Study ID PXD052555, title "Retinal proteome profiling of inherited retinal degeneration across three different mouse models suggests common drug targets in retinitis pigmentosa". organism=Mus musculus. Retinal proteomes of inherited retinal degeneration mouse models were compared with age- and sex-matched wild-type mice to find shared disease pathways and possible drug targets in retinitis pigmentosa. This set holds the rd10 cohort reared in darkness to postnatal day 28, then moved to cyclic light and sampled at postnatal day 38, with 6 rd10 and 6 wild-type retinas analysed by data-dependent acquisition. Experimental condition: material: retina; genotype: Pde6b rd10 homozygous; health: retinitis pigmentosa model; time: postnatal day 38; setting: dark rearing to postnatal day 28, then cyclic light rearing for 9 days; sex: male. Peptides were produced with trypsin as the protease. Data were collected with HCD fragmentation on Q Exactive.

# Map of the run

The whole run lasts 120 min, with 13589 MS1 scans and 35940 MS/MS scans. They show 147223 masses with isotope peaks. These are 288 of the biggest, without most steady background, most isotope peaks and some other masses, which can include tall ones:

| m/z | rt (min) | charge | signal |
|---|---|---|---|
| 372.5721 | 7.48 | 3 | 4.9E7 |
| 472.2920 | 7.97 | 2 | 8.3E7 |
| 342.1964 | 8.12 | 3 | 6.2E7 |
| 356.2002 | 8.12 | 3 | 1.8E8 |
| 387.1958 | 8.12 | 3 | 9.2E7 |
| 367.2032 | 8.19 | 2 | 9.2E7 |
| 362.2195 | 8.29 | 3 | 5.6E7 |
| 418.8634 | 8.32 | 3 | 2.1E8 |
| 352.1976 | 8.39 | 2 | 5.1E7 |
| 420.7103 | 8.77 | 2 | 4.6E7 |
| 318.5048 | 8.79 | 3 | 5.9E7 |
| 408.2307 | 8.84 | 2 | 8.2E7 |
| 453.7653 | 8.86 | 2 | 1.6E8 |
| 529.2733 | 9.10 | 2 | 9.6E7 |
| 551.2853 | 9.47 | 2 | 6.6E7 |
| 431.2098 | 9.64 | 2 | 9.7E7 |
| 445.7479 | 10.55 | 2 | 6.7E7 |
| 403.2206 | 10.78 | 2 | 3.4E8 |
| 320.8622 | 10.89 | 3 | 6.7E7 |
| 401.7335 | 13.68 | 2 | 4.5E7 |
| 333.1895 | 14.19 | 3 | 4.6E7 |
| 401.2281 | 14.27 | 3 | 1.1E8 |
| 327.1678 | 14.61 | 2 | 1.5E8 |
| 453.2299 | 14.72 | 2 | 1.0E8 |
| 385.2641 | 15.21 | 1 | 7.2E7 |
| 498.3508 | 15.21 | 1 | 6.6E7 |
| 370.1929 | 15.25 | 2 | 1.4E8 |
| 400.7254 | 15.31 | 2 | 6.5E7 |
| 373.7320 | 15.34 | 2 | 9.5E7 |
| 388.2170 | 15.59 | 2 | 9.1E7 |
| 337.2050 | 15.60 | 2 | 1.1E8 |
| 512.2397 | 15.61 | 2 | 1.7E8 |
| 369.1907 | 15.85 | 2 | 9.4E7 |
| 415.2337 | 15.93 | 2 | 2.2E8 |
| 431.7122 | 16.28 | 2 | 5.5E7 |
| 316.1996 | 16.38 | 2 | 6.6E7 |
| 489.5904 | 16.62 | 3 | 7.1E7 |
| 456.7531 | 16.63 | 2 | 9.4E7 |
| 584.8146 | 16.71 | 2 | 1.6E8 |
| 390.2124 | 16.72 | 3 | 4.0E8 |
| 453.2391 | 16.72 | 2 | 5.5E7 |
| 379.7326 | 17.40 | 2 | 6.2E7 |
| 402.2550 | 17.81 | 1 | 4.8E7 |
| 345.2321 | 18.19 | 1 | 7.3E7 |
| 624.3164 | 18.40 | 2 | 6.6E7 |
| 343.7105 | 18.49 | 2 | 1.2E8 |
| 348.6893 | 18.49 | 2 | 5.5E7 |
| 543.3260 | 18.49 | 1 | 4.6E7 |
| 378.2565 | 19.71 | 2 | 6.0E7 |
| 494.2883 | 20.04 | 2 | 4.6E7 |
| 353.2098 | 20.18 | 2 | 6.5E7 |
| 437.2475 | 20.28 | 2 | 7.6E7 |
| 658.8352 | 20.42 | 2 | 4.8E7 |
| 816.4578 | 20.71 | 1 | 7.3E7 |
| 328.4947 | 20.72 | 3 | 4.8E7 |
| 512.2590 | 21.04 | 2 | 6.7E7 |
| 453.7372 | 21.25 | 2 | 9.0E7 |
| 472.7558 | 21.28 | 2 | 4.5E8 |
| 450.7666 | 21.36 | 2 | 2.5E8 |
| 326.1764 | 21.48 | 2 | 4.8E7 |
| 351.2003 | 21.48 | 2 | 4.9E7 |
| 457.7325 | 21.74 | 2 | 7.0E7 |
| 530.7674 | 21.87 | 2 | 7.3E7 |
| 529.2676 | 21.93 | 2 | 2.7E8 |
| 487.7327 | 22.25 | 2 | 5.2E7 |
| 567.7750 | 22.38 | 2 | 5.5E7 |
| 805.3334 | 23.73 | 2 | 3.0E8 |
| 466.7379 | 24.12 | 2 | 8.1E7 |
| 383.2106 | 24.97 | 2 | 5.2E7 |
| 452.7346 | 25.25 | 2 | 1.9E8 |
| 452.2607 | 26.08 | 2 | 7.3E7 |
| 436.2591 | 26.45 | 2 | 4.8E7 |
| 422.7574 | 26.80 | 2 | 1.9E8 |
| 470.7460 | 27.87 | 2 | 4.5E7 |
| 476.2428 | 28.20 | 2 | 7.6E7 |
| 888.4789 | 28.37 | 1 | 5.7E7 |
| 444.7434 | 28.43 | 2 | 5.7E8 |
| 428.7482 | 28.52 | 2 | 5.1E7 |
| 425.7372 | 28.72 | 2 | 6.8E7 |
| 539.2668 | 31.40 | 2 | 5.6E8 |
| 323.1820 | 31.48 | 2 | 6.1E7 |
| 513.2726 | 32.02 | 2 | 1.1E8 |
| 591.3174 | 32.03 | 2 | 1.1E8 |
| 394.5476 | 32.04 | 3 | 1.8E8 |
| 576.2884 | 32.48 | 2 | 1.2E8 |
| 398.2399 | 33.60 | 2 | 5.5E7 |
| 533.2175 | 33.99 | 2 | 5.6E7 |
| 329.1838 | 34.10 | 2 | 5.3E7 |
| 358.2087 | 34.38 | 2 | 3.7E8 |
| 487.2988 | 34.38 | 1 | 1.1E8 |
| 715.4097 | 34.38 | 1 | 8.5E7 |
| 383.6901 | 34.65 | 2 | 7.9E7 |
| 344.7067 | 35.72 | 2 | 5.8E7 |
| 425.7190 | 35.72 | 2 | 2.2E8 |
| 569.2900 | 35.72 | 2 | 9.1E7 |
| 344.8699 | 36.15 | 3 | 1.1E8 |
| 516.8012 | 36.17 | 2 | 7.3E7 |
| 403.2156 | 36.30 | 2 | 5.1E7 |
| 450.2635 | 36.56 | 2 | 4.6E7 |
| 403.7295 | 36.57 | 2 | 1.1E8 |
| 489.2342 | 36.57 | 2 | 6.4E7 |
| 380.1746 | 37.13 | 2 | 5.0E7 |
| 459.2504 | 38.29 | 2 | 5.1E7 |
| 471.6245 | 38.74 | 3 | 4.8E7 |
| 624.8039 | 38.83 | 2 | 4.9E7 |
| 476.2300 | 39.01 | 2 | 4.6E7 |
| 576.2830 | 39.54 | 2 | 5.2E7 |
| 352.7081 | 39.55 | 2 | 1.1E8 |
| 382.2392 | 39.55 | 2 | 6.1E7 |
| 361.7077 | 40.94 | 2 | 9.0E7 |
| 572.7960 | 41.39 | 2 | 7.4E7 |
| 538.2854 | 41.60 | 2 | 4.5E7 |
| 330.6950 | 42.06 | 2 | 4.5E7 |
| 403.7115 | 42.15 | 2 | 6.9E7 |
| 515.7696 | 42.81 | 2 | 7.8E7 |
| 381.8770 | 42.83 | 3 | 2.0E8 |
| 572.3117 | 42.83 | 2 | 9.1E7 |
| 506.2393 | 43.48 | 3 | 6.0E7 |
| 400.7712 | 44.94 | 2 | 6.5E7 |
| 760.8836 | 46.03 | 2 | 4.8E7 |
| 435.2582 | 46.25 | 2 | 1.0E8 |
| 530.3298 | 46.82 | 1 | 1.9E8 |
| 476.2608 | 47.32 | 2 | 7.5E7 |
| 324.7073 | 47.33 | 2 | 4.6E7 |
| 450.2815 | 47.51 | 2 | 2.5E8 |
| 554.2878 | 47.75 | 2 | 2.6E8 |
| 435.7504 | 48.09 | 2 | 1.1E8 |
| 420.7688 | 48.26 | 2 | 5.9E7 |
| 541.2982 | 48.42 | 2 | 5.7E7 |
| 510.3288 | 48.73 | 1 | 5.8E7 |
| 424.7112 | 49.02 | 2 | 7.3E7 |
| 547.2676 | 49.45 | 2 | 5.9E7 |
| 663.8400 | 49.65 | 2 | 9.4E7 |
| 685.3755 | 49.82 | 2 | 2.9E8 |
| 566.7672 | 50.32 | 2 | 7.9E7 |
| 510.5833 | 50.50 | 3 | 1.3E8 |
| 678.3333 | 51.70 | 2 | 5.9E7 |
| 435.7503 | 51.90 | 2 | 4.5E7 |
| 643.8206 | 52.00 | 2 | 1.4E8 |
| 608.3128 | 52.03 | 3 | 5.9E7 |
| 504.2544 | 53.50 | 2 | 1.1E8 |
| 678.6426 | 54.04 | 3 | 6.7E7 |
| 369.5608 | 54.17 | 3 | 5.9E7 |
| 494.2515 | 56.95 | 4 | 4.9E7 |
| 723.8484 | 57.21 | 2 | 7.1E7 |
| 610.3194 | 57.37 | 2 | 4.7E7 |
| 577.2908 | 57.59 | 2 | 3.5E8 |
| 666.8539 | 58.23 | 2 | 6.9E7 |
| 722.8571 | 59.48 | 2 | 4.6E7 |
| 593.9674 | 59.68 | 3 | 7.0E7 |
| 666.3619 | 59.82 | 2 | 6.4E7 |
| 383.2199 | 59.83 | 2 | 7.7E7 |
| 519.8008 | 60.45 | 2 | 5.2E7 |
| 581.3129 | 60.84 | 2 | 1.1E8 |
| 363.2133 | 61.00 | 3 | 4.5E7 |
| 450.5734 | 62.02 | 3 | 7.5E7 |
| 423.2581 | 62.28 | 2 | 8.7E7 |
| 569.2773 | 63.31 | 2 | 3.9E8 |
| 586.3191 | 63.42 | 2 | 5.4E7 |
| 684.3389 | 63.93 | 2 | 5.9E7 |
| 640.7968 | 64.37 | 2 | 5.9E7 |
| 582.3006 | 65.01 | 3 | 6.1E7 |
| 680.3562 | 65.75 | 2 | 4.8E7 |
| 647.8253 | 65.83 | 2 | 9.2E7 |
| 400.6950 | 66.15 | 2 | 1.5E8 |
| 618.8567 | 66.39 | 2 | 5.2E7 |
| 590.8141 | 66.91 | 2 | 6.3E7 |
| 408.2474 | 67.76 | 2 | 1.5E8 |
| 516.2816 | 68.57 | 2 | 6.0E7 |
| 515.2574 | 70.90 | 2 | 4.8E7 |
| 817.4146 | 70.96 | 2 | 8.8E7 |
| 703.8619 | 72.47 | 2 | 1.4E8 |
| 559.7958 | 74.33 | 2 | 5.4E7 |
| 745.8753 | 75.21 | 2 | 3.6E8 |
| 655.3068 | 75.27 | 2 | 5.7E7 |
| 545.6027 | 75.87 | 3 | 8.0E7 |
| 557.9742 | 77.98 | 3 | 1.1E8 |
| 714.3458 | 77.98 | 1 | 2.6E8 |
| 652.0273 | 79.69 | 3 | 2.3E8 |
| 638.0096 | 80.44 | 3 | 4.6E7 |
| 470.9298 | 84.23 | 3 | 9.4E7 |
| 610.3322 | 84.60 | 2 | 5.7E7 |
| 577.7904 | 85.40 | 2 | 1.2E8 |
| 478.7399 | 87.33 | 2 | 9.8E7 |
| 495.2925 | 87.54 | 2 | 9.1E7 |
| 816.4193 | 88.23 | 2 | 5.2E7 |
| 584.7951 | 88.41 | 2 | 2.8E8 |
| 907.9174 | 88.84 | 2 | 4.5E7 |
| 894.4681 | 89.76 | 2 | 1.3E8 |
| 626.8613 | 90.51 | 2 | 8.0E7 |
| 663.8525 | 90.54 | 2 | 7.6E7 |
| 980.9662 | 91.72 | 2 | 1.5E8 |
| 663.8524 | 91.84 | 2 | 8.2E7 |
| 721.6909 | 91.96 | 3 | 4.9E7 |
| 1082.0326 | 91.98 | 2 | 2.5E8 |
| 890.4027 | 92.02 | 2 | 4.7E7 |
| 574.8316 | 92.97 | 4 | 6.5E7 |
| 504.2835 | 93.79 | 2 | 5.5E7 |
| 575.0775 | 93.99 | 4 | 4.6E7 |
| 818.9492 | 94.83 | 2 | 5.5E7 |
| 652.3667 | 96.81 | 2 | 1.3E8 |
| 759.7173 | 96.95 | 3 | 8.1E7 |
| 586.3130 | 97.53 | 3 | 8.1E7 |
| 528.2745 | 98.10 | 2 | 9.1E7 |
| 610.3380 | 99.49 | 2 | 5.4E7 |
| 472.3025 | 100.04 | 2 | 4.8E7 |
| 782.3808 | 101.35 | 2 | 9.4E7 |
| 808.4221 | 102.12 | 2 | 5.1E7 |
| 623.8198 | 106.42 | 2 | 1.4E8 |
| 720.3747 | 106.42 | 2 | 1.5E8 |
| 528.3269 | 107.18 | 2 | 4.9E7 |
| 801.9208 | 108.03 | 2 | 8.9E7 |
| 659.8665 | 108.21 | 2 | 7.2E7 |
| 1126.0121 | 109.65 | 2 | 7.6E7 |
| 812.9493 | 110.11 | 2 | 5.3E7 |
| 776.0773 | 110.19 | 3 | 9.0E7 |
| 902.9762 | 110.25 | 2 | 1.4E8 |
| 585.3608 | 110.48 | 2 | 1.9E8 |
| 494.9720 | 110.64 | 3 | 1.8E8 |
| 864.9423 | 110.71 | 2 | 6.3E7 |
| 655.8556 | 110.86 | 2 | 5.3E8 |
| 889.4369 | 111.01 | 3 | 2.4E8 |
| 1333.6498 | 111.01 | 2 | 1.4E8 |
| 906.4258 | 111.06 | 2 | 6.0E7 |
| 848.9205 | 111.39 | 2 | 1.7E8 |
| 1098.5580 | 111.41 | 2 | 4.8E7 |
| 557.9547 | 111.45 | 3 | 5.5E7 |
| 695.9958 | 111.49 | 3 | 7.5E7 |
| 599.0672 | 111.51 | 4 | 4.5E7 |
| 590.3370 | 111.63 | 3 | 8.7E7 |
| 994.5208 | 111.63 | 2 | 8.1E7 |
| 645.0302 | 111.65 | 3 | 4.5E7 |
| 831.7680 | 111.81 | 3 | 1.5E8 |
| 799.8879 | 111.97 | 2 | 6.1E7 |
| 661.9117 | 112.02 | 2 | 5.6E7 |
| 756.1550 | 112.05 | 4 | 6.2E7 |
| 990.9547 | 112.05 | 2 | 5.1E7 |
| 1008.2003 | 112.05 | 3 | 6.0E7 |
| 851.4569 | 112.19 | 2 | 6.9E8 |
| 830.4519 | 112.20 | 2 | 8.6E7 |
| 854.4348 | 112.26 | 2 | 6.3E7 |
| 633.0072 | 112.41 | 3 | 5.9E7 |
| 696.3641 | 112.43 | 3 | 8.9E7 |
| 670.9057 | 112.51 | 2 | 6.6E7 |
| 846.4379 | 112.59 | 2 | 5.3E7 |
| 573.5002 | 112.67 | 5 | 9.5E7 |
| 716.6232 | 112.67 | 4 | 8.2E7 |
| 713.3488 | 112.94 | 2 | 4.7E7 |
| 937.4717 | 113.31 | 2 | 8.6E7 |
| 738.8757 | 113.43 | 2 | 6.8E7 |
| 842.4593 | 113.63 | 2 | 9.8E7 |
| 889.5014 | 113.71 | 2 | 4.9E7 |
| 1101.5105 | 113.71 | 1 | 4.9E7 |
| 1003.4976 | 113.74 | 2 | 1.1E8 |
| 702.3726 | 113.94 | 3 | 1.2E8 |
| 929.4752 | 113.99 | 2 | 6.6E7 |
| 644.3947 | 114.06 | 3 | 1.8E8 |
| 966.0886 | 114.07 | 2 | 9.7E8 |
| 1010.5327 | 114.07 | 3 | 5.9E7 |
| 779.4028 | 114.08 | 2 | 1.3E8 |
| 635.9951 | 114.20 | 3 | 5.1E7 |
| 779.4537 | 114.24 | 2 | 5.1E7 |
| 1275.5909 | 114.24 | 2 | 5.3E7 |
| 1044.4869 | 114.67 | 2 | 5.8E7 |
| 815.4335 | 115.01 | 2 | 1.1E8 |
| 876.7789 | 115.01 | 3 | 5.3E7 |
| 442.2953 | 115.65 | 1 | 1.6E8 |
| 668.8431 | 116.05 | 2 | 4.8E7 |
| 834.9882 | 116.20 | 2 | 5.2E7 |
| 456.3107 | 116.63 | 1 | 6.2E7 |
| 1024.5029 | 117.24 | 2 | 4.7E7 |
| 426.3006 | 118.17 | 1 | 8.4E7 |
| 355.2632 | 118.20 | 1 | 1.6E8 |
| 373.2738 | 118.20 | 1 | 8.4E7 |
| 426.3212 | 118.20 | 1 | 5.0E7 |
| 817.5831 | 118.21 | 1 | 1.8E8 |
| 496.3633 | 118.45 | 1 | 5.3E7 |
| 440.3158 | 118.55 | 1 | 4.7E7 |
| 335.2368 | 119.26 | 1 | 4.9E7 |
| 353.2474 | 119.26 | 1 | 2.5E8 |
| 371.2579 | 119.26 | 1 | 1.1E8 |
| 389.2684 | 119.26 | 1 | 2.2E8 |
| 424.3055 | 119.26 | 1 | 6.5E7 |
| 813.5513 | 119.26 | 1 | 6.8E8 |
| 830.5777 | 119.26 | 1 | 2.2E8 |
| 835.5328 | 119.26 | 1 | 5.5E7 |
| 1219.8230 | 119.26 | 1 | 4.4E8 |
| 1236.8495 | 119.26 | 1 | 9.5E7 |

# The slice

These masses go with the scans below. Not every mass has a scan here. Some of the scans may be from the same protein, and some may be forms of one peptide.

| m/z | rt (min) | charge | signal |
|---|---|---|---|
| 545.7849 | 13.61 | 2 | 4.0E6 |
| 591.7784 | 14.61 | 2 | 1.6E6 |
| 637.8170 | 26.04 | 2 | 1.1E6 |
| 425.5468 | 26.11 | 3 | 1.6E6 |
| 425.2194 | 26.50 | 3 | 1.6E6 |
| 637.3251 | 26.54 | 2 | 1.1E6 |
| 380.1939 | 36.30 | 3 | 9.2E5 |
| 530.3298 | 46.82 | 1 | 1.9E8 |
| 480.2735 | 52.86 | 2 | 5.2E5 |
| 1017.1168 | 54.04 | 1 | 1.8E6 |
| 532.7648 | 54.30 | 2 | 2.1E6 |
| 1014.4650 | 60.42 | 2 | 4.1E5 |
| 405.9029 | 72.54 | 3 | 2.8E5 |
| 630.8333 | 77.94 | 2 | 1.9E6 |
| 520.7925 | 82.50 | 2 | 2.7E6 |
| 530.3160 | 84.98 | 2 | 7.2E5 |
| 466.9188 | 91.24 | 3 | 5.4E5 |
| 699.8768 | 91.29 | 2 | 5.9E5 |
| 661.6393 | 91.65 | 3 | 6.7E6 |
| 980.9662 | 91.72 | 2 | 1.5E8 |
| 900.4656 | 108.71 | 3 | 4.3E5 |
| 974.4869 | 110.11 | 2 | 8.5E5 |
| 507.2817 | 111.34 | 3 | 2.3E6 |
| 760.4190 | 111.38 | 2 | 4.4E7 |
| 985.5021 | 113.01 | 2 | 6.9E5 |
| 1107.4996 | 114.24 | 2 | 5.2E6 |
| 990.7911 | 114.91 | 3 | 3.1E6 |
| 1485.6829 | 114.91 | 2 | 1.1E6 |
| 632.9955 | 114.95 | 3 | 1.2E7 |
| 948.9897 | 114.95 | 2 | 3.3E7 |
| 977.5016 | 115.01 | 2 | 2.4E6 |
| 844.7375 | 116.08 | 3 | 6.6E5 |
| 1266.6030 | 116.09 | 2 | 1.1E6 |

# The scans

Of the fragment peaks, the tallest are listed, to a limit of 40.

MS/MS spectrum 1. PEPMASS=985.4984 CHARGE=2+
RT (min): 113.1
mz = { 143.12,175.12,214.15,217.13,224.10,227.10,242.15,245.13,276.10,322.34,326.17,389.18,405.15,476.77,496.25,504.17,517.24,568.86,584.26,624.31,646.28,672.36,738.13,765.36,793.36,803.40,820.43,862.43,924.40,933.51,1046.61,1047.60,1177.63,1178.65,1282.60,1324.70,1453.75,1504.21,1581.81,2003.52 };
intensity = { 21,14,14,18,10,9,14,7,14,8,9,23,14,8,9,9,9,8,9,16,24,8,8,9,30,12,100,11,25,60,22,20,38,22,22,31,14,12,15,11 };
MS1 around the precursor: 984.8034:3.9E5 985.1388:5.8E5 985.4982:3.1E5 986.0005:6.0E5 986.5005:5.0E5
Labelled peaks: 175.12 y1 +R; 496.25 y4 +SSF; 624.31 y6 +GA; 820.43 y8 +PV; 933.51 y9 +L; 1046.61 y10 +I; 1177.63 y11 +M; 1324.70 y12 +F; 1453.75 y13 +E; 1581.81 y14 +Q; 242.15 b2 +[Carbamidomethyl]-LA; 389.18 b3 +M[Oxidation]; 517.24 b4 +Q; 646.28 b5 +E; 793.36 b6 +F; 924.40 b7 +M; 803.40 y8-NH3; 143.12 a1; 214.15 a2; 765.36 a6; 276.10 internal M[Oxidation]Q; 405.15 internal M[Oxidation]QE
Best candidate: [Carbamidomethyl]-LAM[Oxidation]QEFMILPVGASSFR (more likely than not)
Source protein: Alpha-enolase (Eno1, P17182), if the peptide is right

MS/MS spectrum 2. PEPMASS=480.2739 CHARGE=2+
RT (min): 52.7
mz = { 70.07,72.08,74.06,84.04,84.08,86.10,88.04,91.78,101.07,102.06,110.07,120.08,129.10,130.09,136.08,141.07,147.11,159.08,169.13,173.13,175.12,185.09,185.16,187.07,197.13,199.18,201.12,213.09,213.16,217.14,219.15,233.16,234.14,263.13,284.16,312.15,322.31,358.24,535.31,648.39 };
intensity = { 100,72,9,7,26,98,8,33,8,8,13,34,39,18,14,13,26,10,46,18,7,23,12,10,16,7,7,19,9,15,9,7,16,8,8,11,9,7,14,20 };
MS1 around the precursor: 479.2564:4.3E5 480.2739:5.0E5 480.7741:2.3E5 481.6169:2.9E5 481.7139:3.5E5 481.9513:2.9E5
Labelled peaks: 147.11 y1 +K; 234.14 y2 +S; 535.31 y5 +STI; 648.39 y6 +L; 213.09 b2 +DP; 312.15 b3 +V; 129.10 y1-H2O; 130.09 y1-NH3; 88.04 a1; 185.09 a2; 284.16 a3; 169.13 internal PV-CO; 173.13 internal LS-CO; 185.16 internal VL-CO; 197.13 internal PV; 201.12 internal LS; 213.16 internal VL; 70.07 P immonium; 72.08 V immonium; 74.06 T immonium; 84.08 K-NH3 immonium; 86.10 L/I immonium
Best candidate: DPVLSTISK (almost certain)
Source protein: Gamma-aminobutyric acid receptor subunit alpha-2 (Gabra2, P26048)

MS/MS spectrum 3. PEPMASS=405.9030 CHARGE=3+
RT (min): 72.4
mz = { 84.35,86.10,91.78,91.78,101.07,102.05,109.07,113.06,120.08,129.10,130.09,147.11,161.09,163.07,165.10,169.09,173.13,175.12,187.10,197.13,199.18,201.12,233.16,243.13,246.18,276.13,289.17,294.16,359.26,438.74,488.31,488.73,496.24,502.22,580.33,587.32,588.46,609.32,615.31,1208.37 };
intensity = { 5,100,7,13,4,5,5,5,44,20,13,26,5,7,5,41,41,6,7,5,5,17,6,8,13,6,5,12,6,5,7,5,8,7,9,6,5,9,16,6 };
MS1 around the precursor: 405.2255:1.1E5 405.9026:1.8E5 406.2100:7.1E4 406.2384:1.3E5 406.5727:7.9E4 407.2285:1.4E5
Labelled peaks: 147.11 y1 +K; 246.18 y2 +V; 359.26 y3 +I; 488.31 y4 +E; 187.10 b3^2+ +SER; 502.22 b4 +E; 615.31 b5 +L; 129.10 y1-H2O; 130.09 y1-NH3; 587.32 a5; 86.10 L/I immonium; 102.05 E immonium
Best candidate: SERELLEIVK (almost certain)
Source protein: S-adenosylmethionine synthase isoform type-2 (Mat2a, Q3THS6)

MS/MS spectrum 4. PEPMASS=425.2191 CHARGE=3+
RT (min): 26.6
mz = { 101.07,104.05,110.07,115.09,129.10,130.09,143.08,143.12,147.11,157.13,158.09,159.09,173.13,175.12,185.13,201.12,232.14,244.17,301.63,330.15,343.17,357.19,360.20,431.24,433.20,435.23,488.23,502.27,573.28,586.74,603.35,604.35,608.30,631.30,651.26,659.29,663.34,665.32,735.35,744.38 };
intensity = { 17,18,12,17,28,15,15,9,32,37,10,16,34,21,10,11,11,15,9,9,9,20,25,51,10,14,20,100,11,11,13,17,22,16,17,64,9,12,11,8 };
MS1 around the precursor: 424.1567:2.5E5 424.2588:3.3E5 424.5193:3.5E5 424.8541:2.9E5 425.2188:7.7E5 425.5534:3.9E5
Labelled peaks: 175.12 y1 +R; 232.14 y2 +G; 360.20 y3 +Q; 431.24 y4 +A; 502.27 y5 +A; 357.19 b3 +RAE; 488.23 b4 +M; 659.29 b6 +NG; 330.15 b6^2+; 158.09 y1-NH3; 343.17 y3-NH3; 631.30 a6; 115.09 internal AA-CO; 143.08 internal AA; 157.13 internal LA-CO; 185.13 internal LA; 101.07 Q immonium; 104.05 M immonium
Best candidate: RAEMNGLAAQGR (almost certain)
Source protein: Fructose-bisphosphate aldolase C (Aldoc, P05063)

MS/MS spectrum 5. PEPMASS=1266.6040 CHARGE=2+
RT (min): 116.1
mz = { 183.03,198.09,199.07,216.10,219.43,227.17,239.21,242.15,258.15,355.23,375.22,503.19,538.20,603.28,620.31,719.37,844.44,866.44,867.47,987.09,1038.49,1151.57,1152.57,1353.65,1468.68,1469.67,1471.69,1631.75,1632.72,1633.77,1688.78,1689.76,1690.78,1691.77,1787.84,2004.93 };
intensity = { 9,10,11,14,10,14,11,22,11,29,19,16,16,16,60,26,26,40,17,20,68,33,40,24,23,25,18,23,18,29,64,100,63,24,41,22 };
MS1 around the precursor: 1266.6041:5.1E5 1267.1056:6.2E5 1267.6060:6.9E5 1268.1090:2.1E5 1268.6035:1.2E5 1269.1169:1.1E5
Labelled peaks: 375.22 y3 +VEK; 620.31 y5 +NM; 719.37 y6 +V; 866.44 y7 +F; 1038.49 y9 +GD; 1151.57 y10 +L; 1353.65 y12 +AM; 1468.68 y13 +D; 1631.75 y14 +Y; 1688.78 y15 +G; 1787.84 y16 +V; 227.17 b2 +IL; 355.23 b3 +Q; 844.44 b8; 258.15 y2-H2O; 603.28 y5-NH3; 198.09 internal QS-H2O; 216.10 internal QS; 242.15 internal LQ; 1152.57 y10 isotope; 1469.67 y13 isotope
Best candidate: ILQSSSEVGYDAMLGDFVNMVEK (almost certain)
Source protein: 60 kDa heat shock protein, mitochondrial (Hspd1, P63038)

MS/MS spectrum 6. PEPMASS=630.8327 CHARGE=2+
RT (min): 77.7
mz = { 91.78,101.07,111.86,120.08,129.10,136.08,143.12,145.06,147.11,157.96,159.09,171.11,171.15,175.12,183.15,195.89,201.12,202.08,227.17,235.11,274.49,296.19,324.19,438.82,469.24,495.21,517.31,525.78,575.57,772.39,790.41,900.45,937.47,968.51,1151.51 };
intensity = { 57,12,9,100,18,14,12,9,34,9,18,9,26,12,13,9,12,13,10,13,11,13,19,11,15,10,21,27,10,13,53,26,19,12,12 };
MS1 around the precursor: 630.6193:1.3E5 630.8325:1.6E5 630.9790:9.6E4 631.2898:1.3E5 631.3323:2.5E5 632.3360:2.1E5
Labelled peaks: 147.11 y1 +K; 517.31 y4 +DRV; 790.41 y7 +SAD; 937.47 y8 +F; 469.24 y8^2+; 525.78 y9^2+ +L; 324.19 b3 +[Gln->pyro-Glu]-QVL; 129.10 y1-H2O; 772.39 y7-H2O; 296.19 a3; 235.11 internal FS; 101.07 Q immonium; 120.08 F immonium
Best candidate: [Gln->pyro-Glu]-QVLFSADDRVK (almost certain)
Source protein: Fructose-bisphosphate aldolase C (Aldoc, P05063)

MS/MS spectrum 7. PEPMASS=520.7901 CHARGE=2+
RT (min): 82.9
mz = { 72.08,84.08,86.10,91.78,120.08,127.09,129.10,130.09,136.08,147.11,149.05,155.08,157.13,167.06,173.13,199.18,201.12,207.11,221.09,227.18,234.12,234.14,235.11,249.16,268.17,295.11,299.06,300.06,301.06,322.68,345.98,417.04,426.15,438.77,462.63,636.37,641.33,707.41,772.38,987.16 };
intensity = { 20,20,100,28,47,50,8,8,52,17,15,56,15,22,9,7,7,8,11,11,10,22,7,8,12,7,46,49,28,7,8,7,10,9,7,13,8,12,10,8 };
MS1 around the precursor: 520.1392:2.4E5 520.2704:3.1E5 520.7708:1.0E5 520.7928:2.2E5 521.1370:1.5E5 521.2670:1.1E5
Labelled peaks: no ion series assigned
Best candidate: not identified

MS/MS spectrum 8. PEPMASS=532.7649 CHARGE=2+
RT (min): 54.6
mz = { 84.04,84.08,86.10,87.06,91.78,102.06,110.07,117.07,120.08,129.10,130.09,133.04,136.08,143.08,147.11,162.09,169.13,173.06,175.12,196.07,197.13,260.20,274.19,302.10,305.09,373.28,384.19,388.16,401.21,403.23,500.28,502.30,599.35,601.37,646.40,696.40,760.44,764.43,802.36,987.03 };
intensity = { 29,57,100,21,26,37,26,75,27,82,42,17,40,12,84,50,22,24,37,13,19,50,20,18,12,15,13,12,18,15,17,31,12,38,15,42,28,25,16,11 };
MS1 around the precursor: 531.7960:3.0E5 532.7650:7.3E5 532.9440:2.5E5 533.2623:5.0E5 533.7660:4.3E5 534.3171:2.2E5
Labelled peaks: 147.11 y1 +K; 260.20 y2 +L; 373.28 y3 +L; 646.40 y5 +C[Carbamidomethyl]L; 760.44 y6 +N; 305.09 b2 +[Carbamidomethyl]-SC[Carbamidomethyl]; 129.10 y1-H2O; 130.09 y1-NH3; 117.07 a1; 388.16 internal NC[Carbamidomethyl]L; 84.08 K-NH3 immonium; 86.10 L/I immonium; 87.06 N immonium; 133.04 C(cam) immonium
Best candidate: [Carbamidomethyl]-SC[Carbamidomethyl]NC[Carbamidomethyl]LLLK (highly likely)
Source protein: Alpha-enolase (Eno1, P17182)

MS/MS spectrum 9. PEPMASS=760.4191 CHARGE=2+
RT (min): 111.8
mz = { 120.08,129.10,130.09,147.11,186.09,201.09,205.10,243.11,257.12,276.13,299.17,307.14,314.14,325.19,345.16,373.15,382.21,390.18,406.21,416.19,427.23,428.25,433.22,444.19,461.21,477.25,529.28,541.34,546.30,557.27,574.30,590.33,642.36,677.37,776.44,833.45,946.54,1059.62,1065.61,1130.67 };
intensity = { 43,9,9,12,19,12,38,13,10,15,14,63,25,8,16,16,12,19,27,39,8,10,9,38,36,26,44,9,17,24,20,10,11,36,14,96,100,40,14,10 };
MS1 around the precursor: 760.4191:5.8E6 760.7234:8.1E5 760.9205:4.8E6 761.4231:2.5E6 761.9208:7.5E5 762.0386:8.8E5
Labelled peaks: 147.11 y1 +K; 307.14 y2 +C[Carbamidomethyl]; 406.21 y3 +V; 477.25 y4 +A; 590.33 y5 +L; 677.37 y6 +S; 776.44 y7 +V; 833.45 y8 +G; 946.54 y9 +L; 1059.62 y10 +I; 1130.67 y11 +A; 205.10 b2 +FG; 276.13 b3 +A; 390.18 b4 +N; 461.21 b5 +A; 574.30 b6 +I; 129.10 y1-H2O; 130.09 y1-NH3; 373.15 b4-NH3; 444.19 b5-NH3; 557.27 b6-NH3; 433.22 a5; 546.30 a6; 186.09 internal AN; 243.11 internal GAN; 257.12 internal ANA; 299.17 internal NAI; 314.14 internal GANA; 120.08 F immonium
Best candidate: FGANAILGVSLAVC[Carbamidomethyl]K (almost certain)
Source protein: Alpha-enolase (Eno1, P17182) (or a close relative)

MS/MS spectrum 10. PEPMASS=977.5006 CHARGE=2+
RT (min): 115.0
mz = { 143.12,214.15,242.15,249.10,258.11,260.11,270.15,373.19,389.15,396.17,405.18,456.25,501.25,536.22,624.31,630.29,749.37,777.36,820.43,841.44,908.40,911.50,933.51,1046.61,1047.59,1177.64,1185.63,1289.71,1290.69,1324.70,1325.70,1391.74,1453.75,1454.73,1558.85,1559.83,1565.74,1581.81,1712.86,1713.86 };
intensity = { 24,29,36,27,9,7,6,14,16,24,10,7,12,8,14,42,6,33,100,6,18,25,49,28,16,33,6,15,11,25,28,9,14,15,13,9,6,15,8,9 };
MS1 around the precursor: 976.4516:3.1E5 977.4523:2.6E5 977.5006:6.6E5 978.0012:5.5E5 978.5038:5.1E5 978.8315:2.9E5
Labelled peaks: 624.31 y6; 820.43 y8 +PV; 933.51 y9 +L; 1046.61 y10 +I; 1177.64 y11 +M; 1324.70 y12 +F; 1453.75 y13 +E; 1581.81 y14 +Q; 1712.86 y15 +M; 242.15 b2 +[Carbamidomethyl]-LA; 373.19 b3 +M; 501.25 b4 +Q; 630.29 b5 +E; 777.36 b6 +F; 908.40 b7 +M; 143.12 a1; 214.15 a2; 749.37 a6; 258.11 internal QE; 260.11 internal MQ; 389.15 internal MQE; 405.18 internal QEF; 536.22 internal MQEF; 1325.70 y12 isotope; 1713.86 y15 isotope
Best candidate: [Carbamidomethyl]-LAMQEFMILPVGASSFR (more likely than not)
Source protein: Alpha-enolase (Eno1, P17182), if the peptide is right

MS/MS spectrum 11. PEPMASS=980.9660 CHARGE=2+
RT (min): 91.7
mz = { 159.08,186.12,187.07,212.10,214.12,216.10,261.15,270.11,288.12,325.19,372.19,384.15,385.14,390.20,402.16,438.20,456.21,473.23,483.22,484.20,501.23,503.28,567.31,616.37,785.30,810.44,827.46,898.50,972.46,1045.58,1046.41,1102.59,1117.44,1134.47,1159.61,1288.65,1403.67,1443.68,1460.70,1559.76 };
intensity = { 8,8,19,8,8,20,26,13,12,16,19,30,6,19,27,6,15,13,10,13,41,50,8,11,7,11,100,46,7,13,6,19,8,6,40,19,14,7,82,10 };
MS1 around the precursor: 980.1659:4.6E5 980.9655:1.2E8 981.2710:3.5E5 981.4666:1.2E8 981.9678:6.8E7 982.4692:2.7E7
Labelled peaks: 261.15 y2 +NK; 390.20 y3 +E; 503.28 y4 +L; 616.37 y5 +I; 827.46 y7 +PN; 898.50 y8 +A; 1102.59 y10 +GF; 1159.61 y11 +G; 1288.65 y12 +E; 1403.67 y13 +D; 1460.70 y14 +G; 1559.76 y15 +V; 187.07 b2 +DA; 288.12 b3 +T; 402.16 b4 +N; 501.23 b5 +V; 1134.47 b12; 372.19 y3-H2O; 810.44 y7-NH3; 1443.68 y14-NH3; 270.11 b3-H2O; 384.15 b4-H2O; 385.14 b4-NH3; 483.22 b5-H2O; 484.20 b5-NH3; 785.30 b8-NH3; 1046.41 b11-NH3; 1117.44 b12-NH3; 159.08 a2; 473.23 a5; 186.12 internal NV-CO; 212.10 internal PN; 214.12 internal NV; 216.10 internal TN; 325.19 internal PNI; 567.31 internal PNILE
Best candidate: DATNVGDEGGFAPNILENK (almost certain)
Source protein: Alpha-enolase (Eno1, P17182)

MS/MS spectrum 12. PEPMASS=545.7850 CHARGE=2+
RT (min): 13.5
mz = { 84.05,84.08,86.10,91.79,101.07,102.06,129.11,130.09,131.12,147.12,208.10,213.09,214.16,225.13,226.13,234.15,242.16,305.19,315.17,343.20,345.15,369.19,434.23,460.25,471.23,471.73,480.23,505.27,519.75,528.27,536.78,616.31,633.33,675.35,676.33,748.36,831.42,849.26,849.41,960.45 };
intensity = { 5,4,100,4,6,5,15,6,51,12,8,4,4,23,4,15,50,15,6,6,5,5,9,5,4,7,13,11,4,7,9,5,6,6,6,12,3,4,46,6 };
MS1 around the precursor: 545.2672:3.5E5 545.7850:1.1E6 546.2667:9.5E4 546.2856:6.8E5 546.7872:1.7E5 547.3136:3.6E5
Labelled peaks: no ion series assigned
Best candidate: not identified

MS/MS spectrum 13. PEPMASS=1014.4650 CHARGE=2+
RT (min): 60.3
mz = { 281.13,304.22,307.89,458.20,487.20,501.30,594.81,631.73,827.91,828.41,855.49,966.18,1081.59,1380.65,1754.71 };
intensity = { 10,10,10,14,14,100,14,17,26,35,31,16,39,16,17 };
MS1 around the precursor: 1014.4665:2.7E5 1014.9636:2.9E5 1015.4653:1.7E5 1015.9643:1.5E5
Labelled peaks: 501.30 y5; 855.49 y9; 1081.59 y11 +PE; 827.91 y16^2+; 487.20 internal PTC[Carbamidomethyl]Q; 828.41 y16^2+ isotope
Best candidate: DEEPTC[Carbamidomethyl]QSPEPSAVPGSLK (about even)
Source protein: Protein Niban 1 (Niban1, Q3UW53), if the peptide is right

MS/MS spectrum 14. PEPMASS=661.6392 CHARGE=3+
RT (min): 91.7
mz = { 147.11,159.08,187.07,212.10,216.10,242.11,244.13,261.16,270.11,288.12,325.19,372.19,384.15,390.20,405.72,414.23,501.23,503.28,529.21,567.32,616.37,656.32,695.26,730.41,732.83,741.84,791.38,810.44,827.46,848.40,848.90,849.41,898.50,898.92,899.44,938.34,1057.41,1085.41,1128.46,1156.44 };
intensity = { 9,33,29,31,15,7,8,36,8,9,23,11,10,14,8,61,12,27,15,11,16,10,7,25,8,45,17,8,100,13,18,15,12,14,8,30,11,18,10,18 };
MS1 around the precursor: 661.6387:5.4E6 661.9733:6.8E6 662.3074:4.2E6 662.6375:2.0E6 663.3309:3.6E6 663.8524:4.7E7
Against scan 11, this peptide measures about 21.98 Da heavier. The peaks in common include scan 11's b3, b5, y2, y3, y4, y5, y7 and y8. Shifted by that mass: that scan's b12 to 1156.44.
Labelled peaks: 147.11 y1 +K; 261.16 y2 +N; 390.20 y3 +E; 503.28 y4 +L; 616.37 y5 +I; 730.41 y6 +N; 827.46 y7 +P; 414.23 y7^2+; 898.50 y8 +A; 741.84 y14^2+; 791.38 y15^2+ +V; 848.40 y16^2+ +N; 898.92 y17^2+ +T; 187.07 b2 +DA; 288.12 b3 +T; 501.23 b5 +NV; 695.26 b7 +GD[Cation:Na]; 938.34 b10 +EGG; 1085.41 b11 +F; 1156.44 b12 +A; 244.13 y2-NH3; 372.19 y3-H2O; 810.44 y7-NH3; 405.72 y7-NH3^2+; 732.83 y14-H2O^2+; 270.11 b3-H2O; 384.15 b4-H2O; 159.08 a2; 1057.41 a11; 1128.46 a12; 212.10 internal PN; 216.10 internal TN; 325.19 internal PNI; 567.32 internal PNILE; 848.90 y16^2+ isotope
Best candidate: DATNVGDEGGFAPNILENK with a sodium ion in place of a proton (+21.982 Da); the site is not settled (highly likely)
Source protein: Alpha-enolase (Eno1, P17182)

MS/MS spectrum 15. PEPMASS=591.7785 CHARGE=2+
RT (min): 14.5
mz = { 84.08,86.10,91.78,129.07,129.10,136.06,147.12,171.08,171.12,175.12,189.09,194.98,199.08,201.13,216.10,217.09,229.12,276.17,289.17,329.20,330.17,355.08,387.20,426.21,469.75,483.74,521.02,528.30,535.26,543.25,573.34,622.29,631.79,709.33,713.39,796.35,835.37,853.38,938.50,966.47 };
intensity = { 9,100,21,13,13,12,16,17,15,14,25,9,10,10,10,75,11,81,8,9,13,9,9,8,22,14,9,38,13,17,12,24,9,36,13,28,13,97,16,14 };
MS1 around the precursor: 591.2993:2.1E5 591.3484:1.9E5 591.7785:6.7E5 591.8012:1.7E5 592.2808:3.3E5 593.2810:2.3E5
Labelled peaks: no ion series assigned
Best candidate: unknown

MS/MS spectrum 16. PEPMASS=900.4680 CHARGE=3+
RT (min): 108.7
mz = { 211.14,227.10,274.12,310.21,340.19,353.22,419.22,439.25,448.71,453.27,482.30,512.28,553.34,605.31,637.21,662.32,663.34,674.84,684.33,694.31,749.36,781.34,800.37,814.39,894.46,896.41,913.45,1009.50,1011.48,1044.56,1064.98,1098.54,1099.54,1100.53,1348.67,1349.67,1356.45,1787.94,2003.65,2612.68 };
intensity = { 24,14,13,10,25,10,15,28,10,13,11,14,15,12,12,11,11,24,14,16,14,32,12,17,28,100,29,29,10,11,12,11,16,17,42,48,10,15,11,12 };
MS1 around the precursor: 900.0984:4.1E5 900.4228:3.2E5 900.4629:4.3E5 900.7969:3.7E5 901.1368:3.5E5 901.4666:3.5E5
Labelled peaks: 512.28 y4; 684.33 y6 +GD; 896.41 y8 +PD; 448.71 y8^2+; 1009.50 y9 +L; 1348.67 y12 +PEI; 674.84 y12^2+; 274.12 b2 +IC[Carbamidomethyl]; 814.39 b7; 913.45 b8 +V; 781.34 y7-H2O; 894.46 p-H2O^3+; 211.14 internal PI; 227.10 internal EP; 310.21 internal IVP; 340.19 internal PEI; 439.25 internal PIVE; 453.27 internal PEIL; 1349.67 y12 isotope
Best candidate: IC[Carbamidomethyl]QQNGIVPIVEPEILPDGDHDLK (highly likely)
Source protein: Fructose-bisphosphate aldolase C (Aldoc, P05063) (or a close relative)

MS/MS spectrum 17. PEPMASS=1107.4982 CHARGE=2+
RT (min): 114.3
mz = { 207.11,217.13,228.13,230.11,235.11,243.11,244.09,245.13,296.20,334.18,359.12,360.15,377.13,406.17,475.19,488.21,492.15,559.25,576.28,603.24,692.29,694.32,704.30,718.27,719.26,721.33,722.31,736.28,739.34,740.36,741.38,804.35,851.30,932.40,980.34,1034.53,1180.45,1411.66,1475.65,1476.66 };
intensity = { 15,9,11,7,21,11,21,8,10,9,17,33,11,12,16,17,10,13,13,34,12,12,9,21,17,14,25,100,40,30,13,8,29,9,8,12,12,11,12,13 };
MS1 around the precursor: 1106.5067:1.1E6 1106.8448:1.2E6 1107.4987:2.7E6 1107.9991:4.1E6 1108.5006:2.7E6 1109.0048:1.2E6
Labelled peaks: 377.13 y3 +QDD; 736.28 y6 +PFD; 851.30 y7 +D; 980.34 y8 +E; 1180.45 y10 +SI; 1475.65 y13 +PVV; 235.11 b2 +SF; 334.18 b3 +V; 576.28 b5 +QN; 739.34 b6 +Y; 1034.53 b9 +PVV; 359.12 y3-H2O; 718.27 y6-H2O; 559.25 b5-NH3; 721.33 b6-H2O; 722.31 b6-NH3; 207.11 a2; 217.13 internal PF-CO; 228.13 internal VQ; 243.11 internal QN; 244.09 internal DQ; 245.13 internal PF; 296.20 internal PVV; 360.15 internal DPF; 406.17 internal QNY; 488.21 internal PFDQ; 603.24 internal PFDQD; 1476.66 y13 isotope
Best candidate: SFVQNYPVVSIEDPFDQDD (almost certain)
Source protein: Alpha-enolase (Eno1, P17182)

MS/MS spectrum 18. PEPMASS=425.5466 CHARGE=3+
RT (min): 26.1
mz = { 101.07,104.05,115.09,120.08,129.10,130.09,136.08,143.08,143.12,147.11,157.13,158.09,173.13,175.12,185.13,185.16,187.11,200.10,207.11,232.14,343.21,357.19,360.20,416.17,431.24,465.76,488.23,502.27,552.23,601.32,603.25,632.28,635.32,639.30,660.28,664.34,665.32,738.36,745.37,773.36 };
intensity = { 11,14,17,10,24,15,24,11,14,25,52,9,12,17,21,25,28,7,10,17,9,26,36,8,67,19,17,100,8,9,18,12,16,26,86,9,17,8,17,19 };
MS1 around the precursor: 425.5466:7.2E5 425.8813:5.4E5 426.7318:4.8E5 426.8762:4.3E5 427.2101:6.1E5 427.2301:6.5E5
Against scan 4, this peptide measures about 0.98 Da heavier. Recurring here: scan 4's b3, b4, y1, y2, y3, y4 and y5. Shifted by that mass: scan 4's b6 to 660.28.
Labelled peaks: 175.12 y1 +R; 232.14 y2 +G; 360.20 y3 +Q; 431.24 y4 +A; 502.27 y5 +A; 357.19 b3 +RAE; 488.23 b4 +M; 603.25 b5 +N[Deamidated]; 660.28 b6 +G; 773.36 b7 +L; 158.09 y1-NH3; 632.28 a6; 745.37 a7; 115.09 internal AA-CO; 143.08 internal AA; 157.13 internal LA-CO; 185.13 internal LA; 200.10 internal AQ; 101.07 Q immonium; 104.05 M immonium
Best candidate: RAEMN[Deamidated]GLAAQGR (almost certain)
Source protein: Fructose-bisphosphate aldolase C (Aldoc, P05063)

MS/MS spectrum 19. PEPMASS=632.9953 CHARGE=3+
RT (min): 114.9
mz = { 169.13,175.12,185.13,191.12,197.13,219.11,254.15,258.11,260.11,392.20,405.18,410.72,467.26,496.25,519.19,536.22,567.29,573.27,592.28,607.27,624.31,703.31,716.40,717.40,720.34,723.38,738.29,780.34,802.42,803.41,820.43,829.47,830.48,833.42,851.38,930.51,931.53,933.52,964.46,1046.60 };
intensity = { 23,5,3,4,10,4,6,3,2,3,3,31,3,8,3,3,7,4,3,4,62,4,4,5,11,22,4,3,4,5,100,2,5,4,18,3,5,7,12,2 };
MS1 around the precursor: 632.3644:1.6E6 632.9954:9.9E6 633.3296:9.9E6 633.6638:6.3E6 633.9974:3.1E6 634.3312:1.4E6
Labelled peaks: 175.12 y1 +R; 496.25 y4 +SSF; 567.29 y5 +A; 624.31 y6 +G; 723.38 y7 +V; 820.43 y8 +P; 410.72 y8^2+; 933.52 y9 +L; 467.26 y9^2+; 1046.60 y10 +I; 185.13 b2 +LA; 573.27 b5 +MQE; 720.34 b6 +F; 851.38 b7 +M; 964.46 b8 +I; 392.20 y3-NH3; 802.42 y8-H2O; 803.41 y8-NH3; 703.31 b6-NH3; 169.13 internal PV-CO; 197.13 internal PV; 254.15 internal PVG; 258.11 internal QE; 260.11 internal MQ; 405.18 internal QEF; 536.22 internal MQEF
Best candidate: LAMQEFMILPVGASSFR (almost certain)
Source protein: Alpha-enolase (Eno1, P17182)

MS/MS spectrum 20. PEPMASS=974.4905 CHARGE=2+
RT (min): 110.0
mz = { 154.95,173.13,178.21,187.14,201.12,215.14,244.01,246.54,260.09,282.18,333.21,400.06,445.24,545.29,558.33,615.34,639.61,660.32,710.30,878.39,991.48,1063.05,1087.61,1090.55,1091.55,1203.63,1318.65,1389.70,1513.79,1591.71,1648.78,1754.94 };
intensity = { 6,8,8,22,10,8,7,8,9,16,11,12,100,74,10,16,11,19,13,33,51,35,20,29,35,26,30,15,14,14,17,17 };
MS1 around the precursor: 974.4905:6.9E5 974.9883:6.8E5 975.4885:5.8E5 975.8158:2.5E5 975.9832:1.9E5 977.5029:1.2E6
Labelled peaks: 445.24 y5; 558.33 y6 +L; 615.34 y7 +G; 1087.61 y11; 215.14 b2 +TI; 187.14 a2
Best candidate: TIEEC[Carbamidomethyl]EVILM[Oxidation]VGLPGSGK (highly likely)
Source protein: Heterogeneous nuclear ribonucleoprotein U-like protein 2 (Hnrnpul2, Q00PI9)

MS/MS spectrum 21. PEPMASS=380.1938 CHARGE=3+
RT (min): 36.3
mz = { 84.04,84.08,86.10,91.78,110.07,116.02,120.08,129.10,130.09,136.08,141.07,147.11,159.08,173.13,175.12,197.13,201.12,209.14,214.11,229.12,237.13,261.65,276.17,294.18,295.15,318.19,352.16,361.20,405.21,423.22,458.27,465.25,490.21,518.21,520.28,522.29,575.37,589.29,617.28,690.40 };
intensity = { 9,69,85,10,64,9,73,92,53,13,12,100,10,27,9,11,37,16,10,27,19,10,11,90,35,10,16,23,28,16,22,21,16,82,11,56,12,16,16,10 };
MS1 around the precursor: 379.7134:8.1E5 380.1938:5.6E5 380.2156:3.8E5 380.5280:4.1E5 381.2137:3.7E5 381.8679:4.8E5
Labelled peaks: 147.11 y1 +K; 294.18 y2 +F; 423.22 y3 +E; 522.29 y4 +V; 261.65 y4^2+; 518.21 b5; 617.28 b6 +V; 129.10 y1-H2O; 130.09 y1-NH3; 276.17 y2-H2O; 405.21 y3-H2O; 490.21 a5; 589.29 a6; 201.12 internal VE-CO; 229.12 internal VE; 84.04 E-H2O immonium; 84.08 K-NH3 immonium; 120.08 F immonium
Best candidate: SRGC[Carbamidomethyl]GVVEFK (almost certain)
Source protein: Myelin expression factor 2 (Myef2, Q8C854)

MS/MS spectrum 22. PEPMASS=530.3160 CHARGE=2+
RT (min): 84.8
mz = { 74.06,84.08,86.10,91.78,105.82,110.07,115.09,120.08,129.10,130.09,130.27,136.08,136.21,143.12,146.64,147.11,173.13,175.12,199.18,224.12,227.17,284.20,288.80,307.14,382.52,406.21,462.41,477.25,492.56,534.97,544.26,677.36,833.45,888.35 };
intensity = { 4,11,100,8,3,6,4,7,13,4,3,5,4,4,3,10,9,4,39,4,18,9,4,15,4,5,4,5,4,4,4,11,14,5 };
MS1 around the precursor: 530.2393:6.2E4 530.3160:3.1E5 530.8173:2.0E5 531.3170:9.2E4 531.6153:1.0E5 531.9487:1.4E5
Against scan 9, this peptide measures about 460.21 Da lighter. Shared peaks include that scan's y1, y2, y3, y4, y6 and y8.
Labelled peaks: 147.11 y1 +K; 307.14 y2 +C[Carbamidomethyl]; 406.21 y3 +V; 477.25 y4 +A; 677.36 y6 +SL; 833.45 y8 +GV; 227.17 b2 +IL; 284.20 b3 +G; 129.10 y1-H2O; 130.09 y1-NH3; 199.18 a2; 84.08 K-NH3 immonium; 86.10 L/I immonium
Best candidate: ILGVSLAVC[Carbamidomethyl]K (almost certain)
Source protein: Alpha-enolase (Eno1, P17182) (or a close relative)

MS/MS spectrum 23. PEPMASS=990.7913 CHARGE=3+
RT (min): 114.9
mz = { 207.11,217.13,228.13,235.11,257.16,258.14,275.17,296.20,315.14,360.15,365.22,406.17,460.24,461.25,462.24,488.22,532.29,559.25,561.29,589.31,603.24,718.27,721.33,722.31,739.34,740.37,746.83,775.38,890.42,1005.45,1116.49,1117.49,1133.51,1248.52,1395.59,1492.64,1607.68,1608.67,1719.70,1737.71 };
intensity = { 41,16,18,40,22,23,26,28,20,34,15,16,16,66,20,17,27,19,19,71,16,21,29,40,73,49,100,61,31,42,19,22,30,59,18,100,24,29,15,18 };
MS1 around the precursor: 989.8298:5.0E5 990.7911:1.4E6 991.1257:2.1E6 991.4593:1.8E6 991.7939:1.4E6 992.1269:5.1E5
Compared with scan 17, the neutral mass is about 756.37 Da heavier. Shared peaks include scan 17's b2 and b6. Moved by the same mass: that scan's y3 to 1133.51 (y9 here), y6 to 1492.64 (y12 here), y7 to 1607.68 (y13 here).
Labelled peaks: 275.17 y2 +QK; 461.25 y3 +W; 532.29 y4 +A; 589.31 y5 +G; 775.38 y6 +W; 890.42 y7 +D; 1005.45 y8 +D; 1133.51 y9 +Q; 1248.52 y10 +D; 1395.59 y11 +F; 1492.64 y12 +P; 746.83 y12^2+; 1607.68 y13 +D; 235.11 b2 +SF; 462.24 b4 +VQ; 739.34 b6 +NY; 257.16 y2-H2O; 258.14 y2-NH3; 1116.49 y9-NH3; 1719.70 y14-NH3; 559.25 b5-NH3; 721.33 b6-H2O; 722.31 b6-NH3; 207.11 a2; 228.13 internal VQ; 296.20 internal PVV; 315.14 internal WQ; 360.15 internal DPF; 406.17 internal QNY; 488.22 internal PFDQ; 603.24 internal PFDQD; 718.27 internal PFDQDD; 1117.49 y9-NH3 isotope; 1608.67 y13 isotope
Best candidate: SFVQNYPVVSIEDPFDQDDWGAWQK (almost certain)
Source protein: Alpha-enolase (Eno1, P17182)

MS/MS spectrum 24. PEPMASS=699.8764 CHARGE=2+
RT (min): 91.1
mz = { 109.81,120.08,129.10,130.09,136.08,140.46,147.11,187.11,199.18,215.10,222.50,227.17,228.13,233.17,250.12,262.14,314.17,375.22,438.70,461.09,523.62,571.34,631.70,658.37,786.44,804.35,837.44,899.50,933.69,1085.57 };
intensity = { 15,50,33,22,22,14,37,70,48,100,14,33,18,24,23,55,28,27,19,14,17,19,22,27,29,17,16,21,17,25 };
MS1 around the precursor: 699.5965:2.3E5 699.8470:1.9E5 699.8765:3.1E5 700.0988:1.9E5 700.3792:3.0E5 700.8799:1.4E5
Labelled peaks: 147.11 y1 +K; 262.14 y2 +D; 571.34 y5 +PLV; 658.37 y6 +S; 786.44 y7 +Q; 899.50 y8 +L; 1085.57 y10 +DA; 215.10 b2 +DV; 314.17 b3 +V; 129.10 y1-H2O; 130.09 y1-NH3; 187.11 a2
Best candidate: DVVDALQSPLVDK (almost certain)
Source protein: Acyl-coenzyme A thioesterase 1 (Acot1, O55137)

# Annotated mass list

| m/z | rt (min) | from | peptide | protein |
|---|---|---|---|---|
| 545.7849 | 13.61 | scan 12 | no label | - |
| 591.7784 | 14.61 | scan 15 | no label | - |
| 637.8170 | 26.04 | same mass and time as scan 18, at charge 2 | RAEMN[Deamidated]GLAAQGR | Aldoc |
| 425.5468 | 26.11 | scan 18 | RAEMN[Deamidated]GLAAQGR | Aldoc |
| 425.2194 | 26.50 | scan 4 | RAEMNGLAAQGR | Aldoc |
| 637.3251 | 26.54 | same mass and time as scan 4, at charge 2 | RAEMNGLAAQGR | Aldoc |
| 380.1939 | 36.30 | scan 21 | SRGC[Carbamidomethyl]GVVEFK | Myef2 |
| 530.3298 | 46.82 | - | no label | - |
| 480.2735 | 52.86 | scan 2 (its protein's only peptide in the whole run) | DPVLSTISK | Gabra2 (rests on one peptide) |
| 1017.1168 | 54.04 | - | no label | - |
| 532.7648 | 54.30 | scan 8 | [Carbamidomethyl]-SC[Carbamidomethyl]NC[Carbamidomethyl]LLLK | Eno1 |
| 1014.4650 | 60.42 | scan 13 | DEEPTC[Carbamidomethyl]QSPEPSAVPGSLK (uncertain) | Niban1, if the peptide is right |
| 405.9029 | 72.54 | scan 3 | SERELLEIVK | Mat2a |
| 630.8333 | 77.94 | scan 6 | [Gln->pyro-Glu]-QVLFSADDRVK | Aldoc |
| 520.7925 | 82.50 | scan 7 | no label | - |
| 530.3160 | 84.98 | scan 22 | ILGVSLAVC[Carbamidomethyl]K | Eno1 (or a close relative) |
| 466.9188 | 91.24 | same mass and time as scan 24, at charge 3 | DVVDALQSPLVDK | Acot1 |
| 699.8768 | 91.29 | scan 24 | DVVDALQSPLVDK | Acot1 |
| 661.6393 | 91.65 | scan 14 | DATNVGDEGGFAPNILENK with a sodium ion in place of a proton (+21.982 Da) (unlocalised) | Eno1 |
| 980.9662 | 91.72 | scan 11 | DATNVGDEGGFAPNILENK | Eno1 |
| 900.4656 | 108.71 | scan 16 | IC[Carbamidomethyl]QQNGIVPIVEPEILPDGDHDLK | Aldoc (or a close relative) |
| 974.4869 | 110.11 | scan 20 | TIEEC[Carbamidomethyl]EVILM[Oxidation]VGLPGSGK | Hnrnpul2 |
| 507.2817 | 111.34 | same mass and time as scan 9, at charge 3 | FGANAILGVSLAVC[Carbamidomethyl]K | Eno1 (or a close relative) |
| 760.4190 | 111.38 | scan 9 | FGANAILGVSLAVC[Carbamidomethyl]K | Eno1 (or a close relative) |
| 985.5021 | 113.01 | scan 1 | [Carbamidomethyl]-LAM[Oxidation]QEFMILPVGASSFR (uncertain) | Eno1, if the peptide is right |
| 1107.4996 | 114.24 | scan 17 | SFVQNYPVVSIEDPFDQDD | Eno1 |
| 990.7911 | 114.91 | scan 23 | SFVQNYPVVSIEDPFDQDDWGAWQK | Eno1 |
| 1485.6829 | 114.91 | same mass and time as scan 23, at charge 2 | SFVQNYPVVSIEDPFDQDDWGAWQK | Eno1 |
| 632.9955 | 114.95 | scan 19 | LAMQEFMILPVGASSFR | Eno1 |
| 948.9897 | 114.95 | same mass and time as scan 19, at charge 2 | LAMQEFMILPVGASSFR | Eno1 |
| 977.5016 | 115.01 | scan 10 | [Carbamidomethyl]-LAMQEFMILPVGASSFR (uncertain) | Eno1, if the peptide is right |
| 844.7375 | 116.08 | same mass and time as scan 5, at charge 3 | ILQSSSEVGYDAMLGDFVNMVEK | Hspd1 |
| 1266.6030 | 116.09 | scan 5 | ILQSSSEVGYDAMLGDFVNMVEK | Hspd1 |

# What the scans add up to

- Scans 4, 6, 16 and 18: 3 peptides of Fructose-bisphosphate aldolase C (Aldoc, P05063). These scans cover residues 61-71, 177-200 and 331-342 of its 363 residues. 1 of the peptides could also come from a close relative.
- Scans 8, 9, 11, 14, 17, 19, 22 and 23: 7 peptides of Alpha-enolase (Eno1, P17182). These scans cover residues 106-120, 163-179, 203-221, 282-306 and 336-343 of its 434 residues. 2 of the peptides could also come from a close relative. Scans 1 and 10 may belong here too.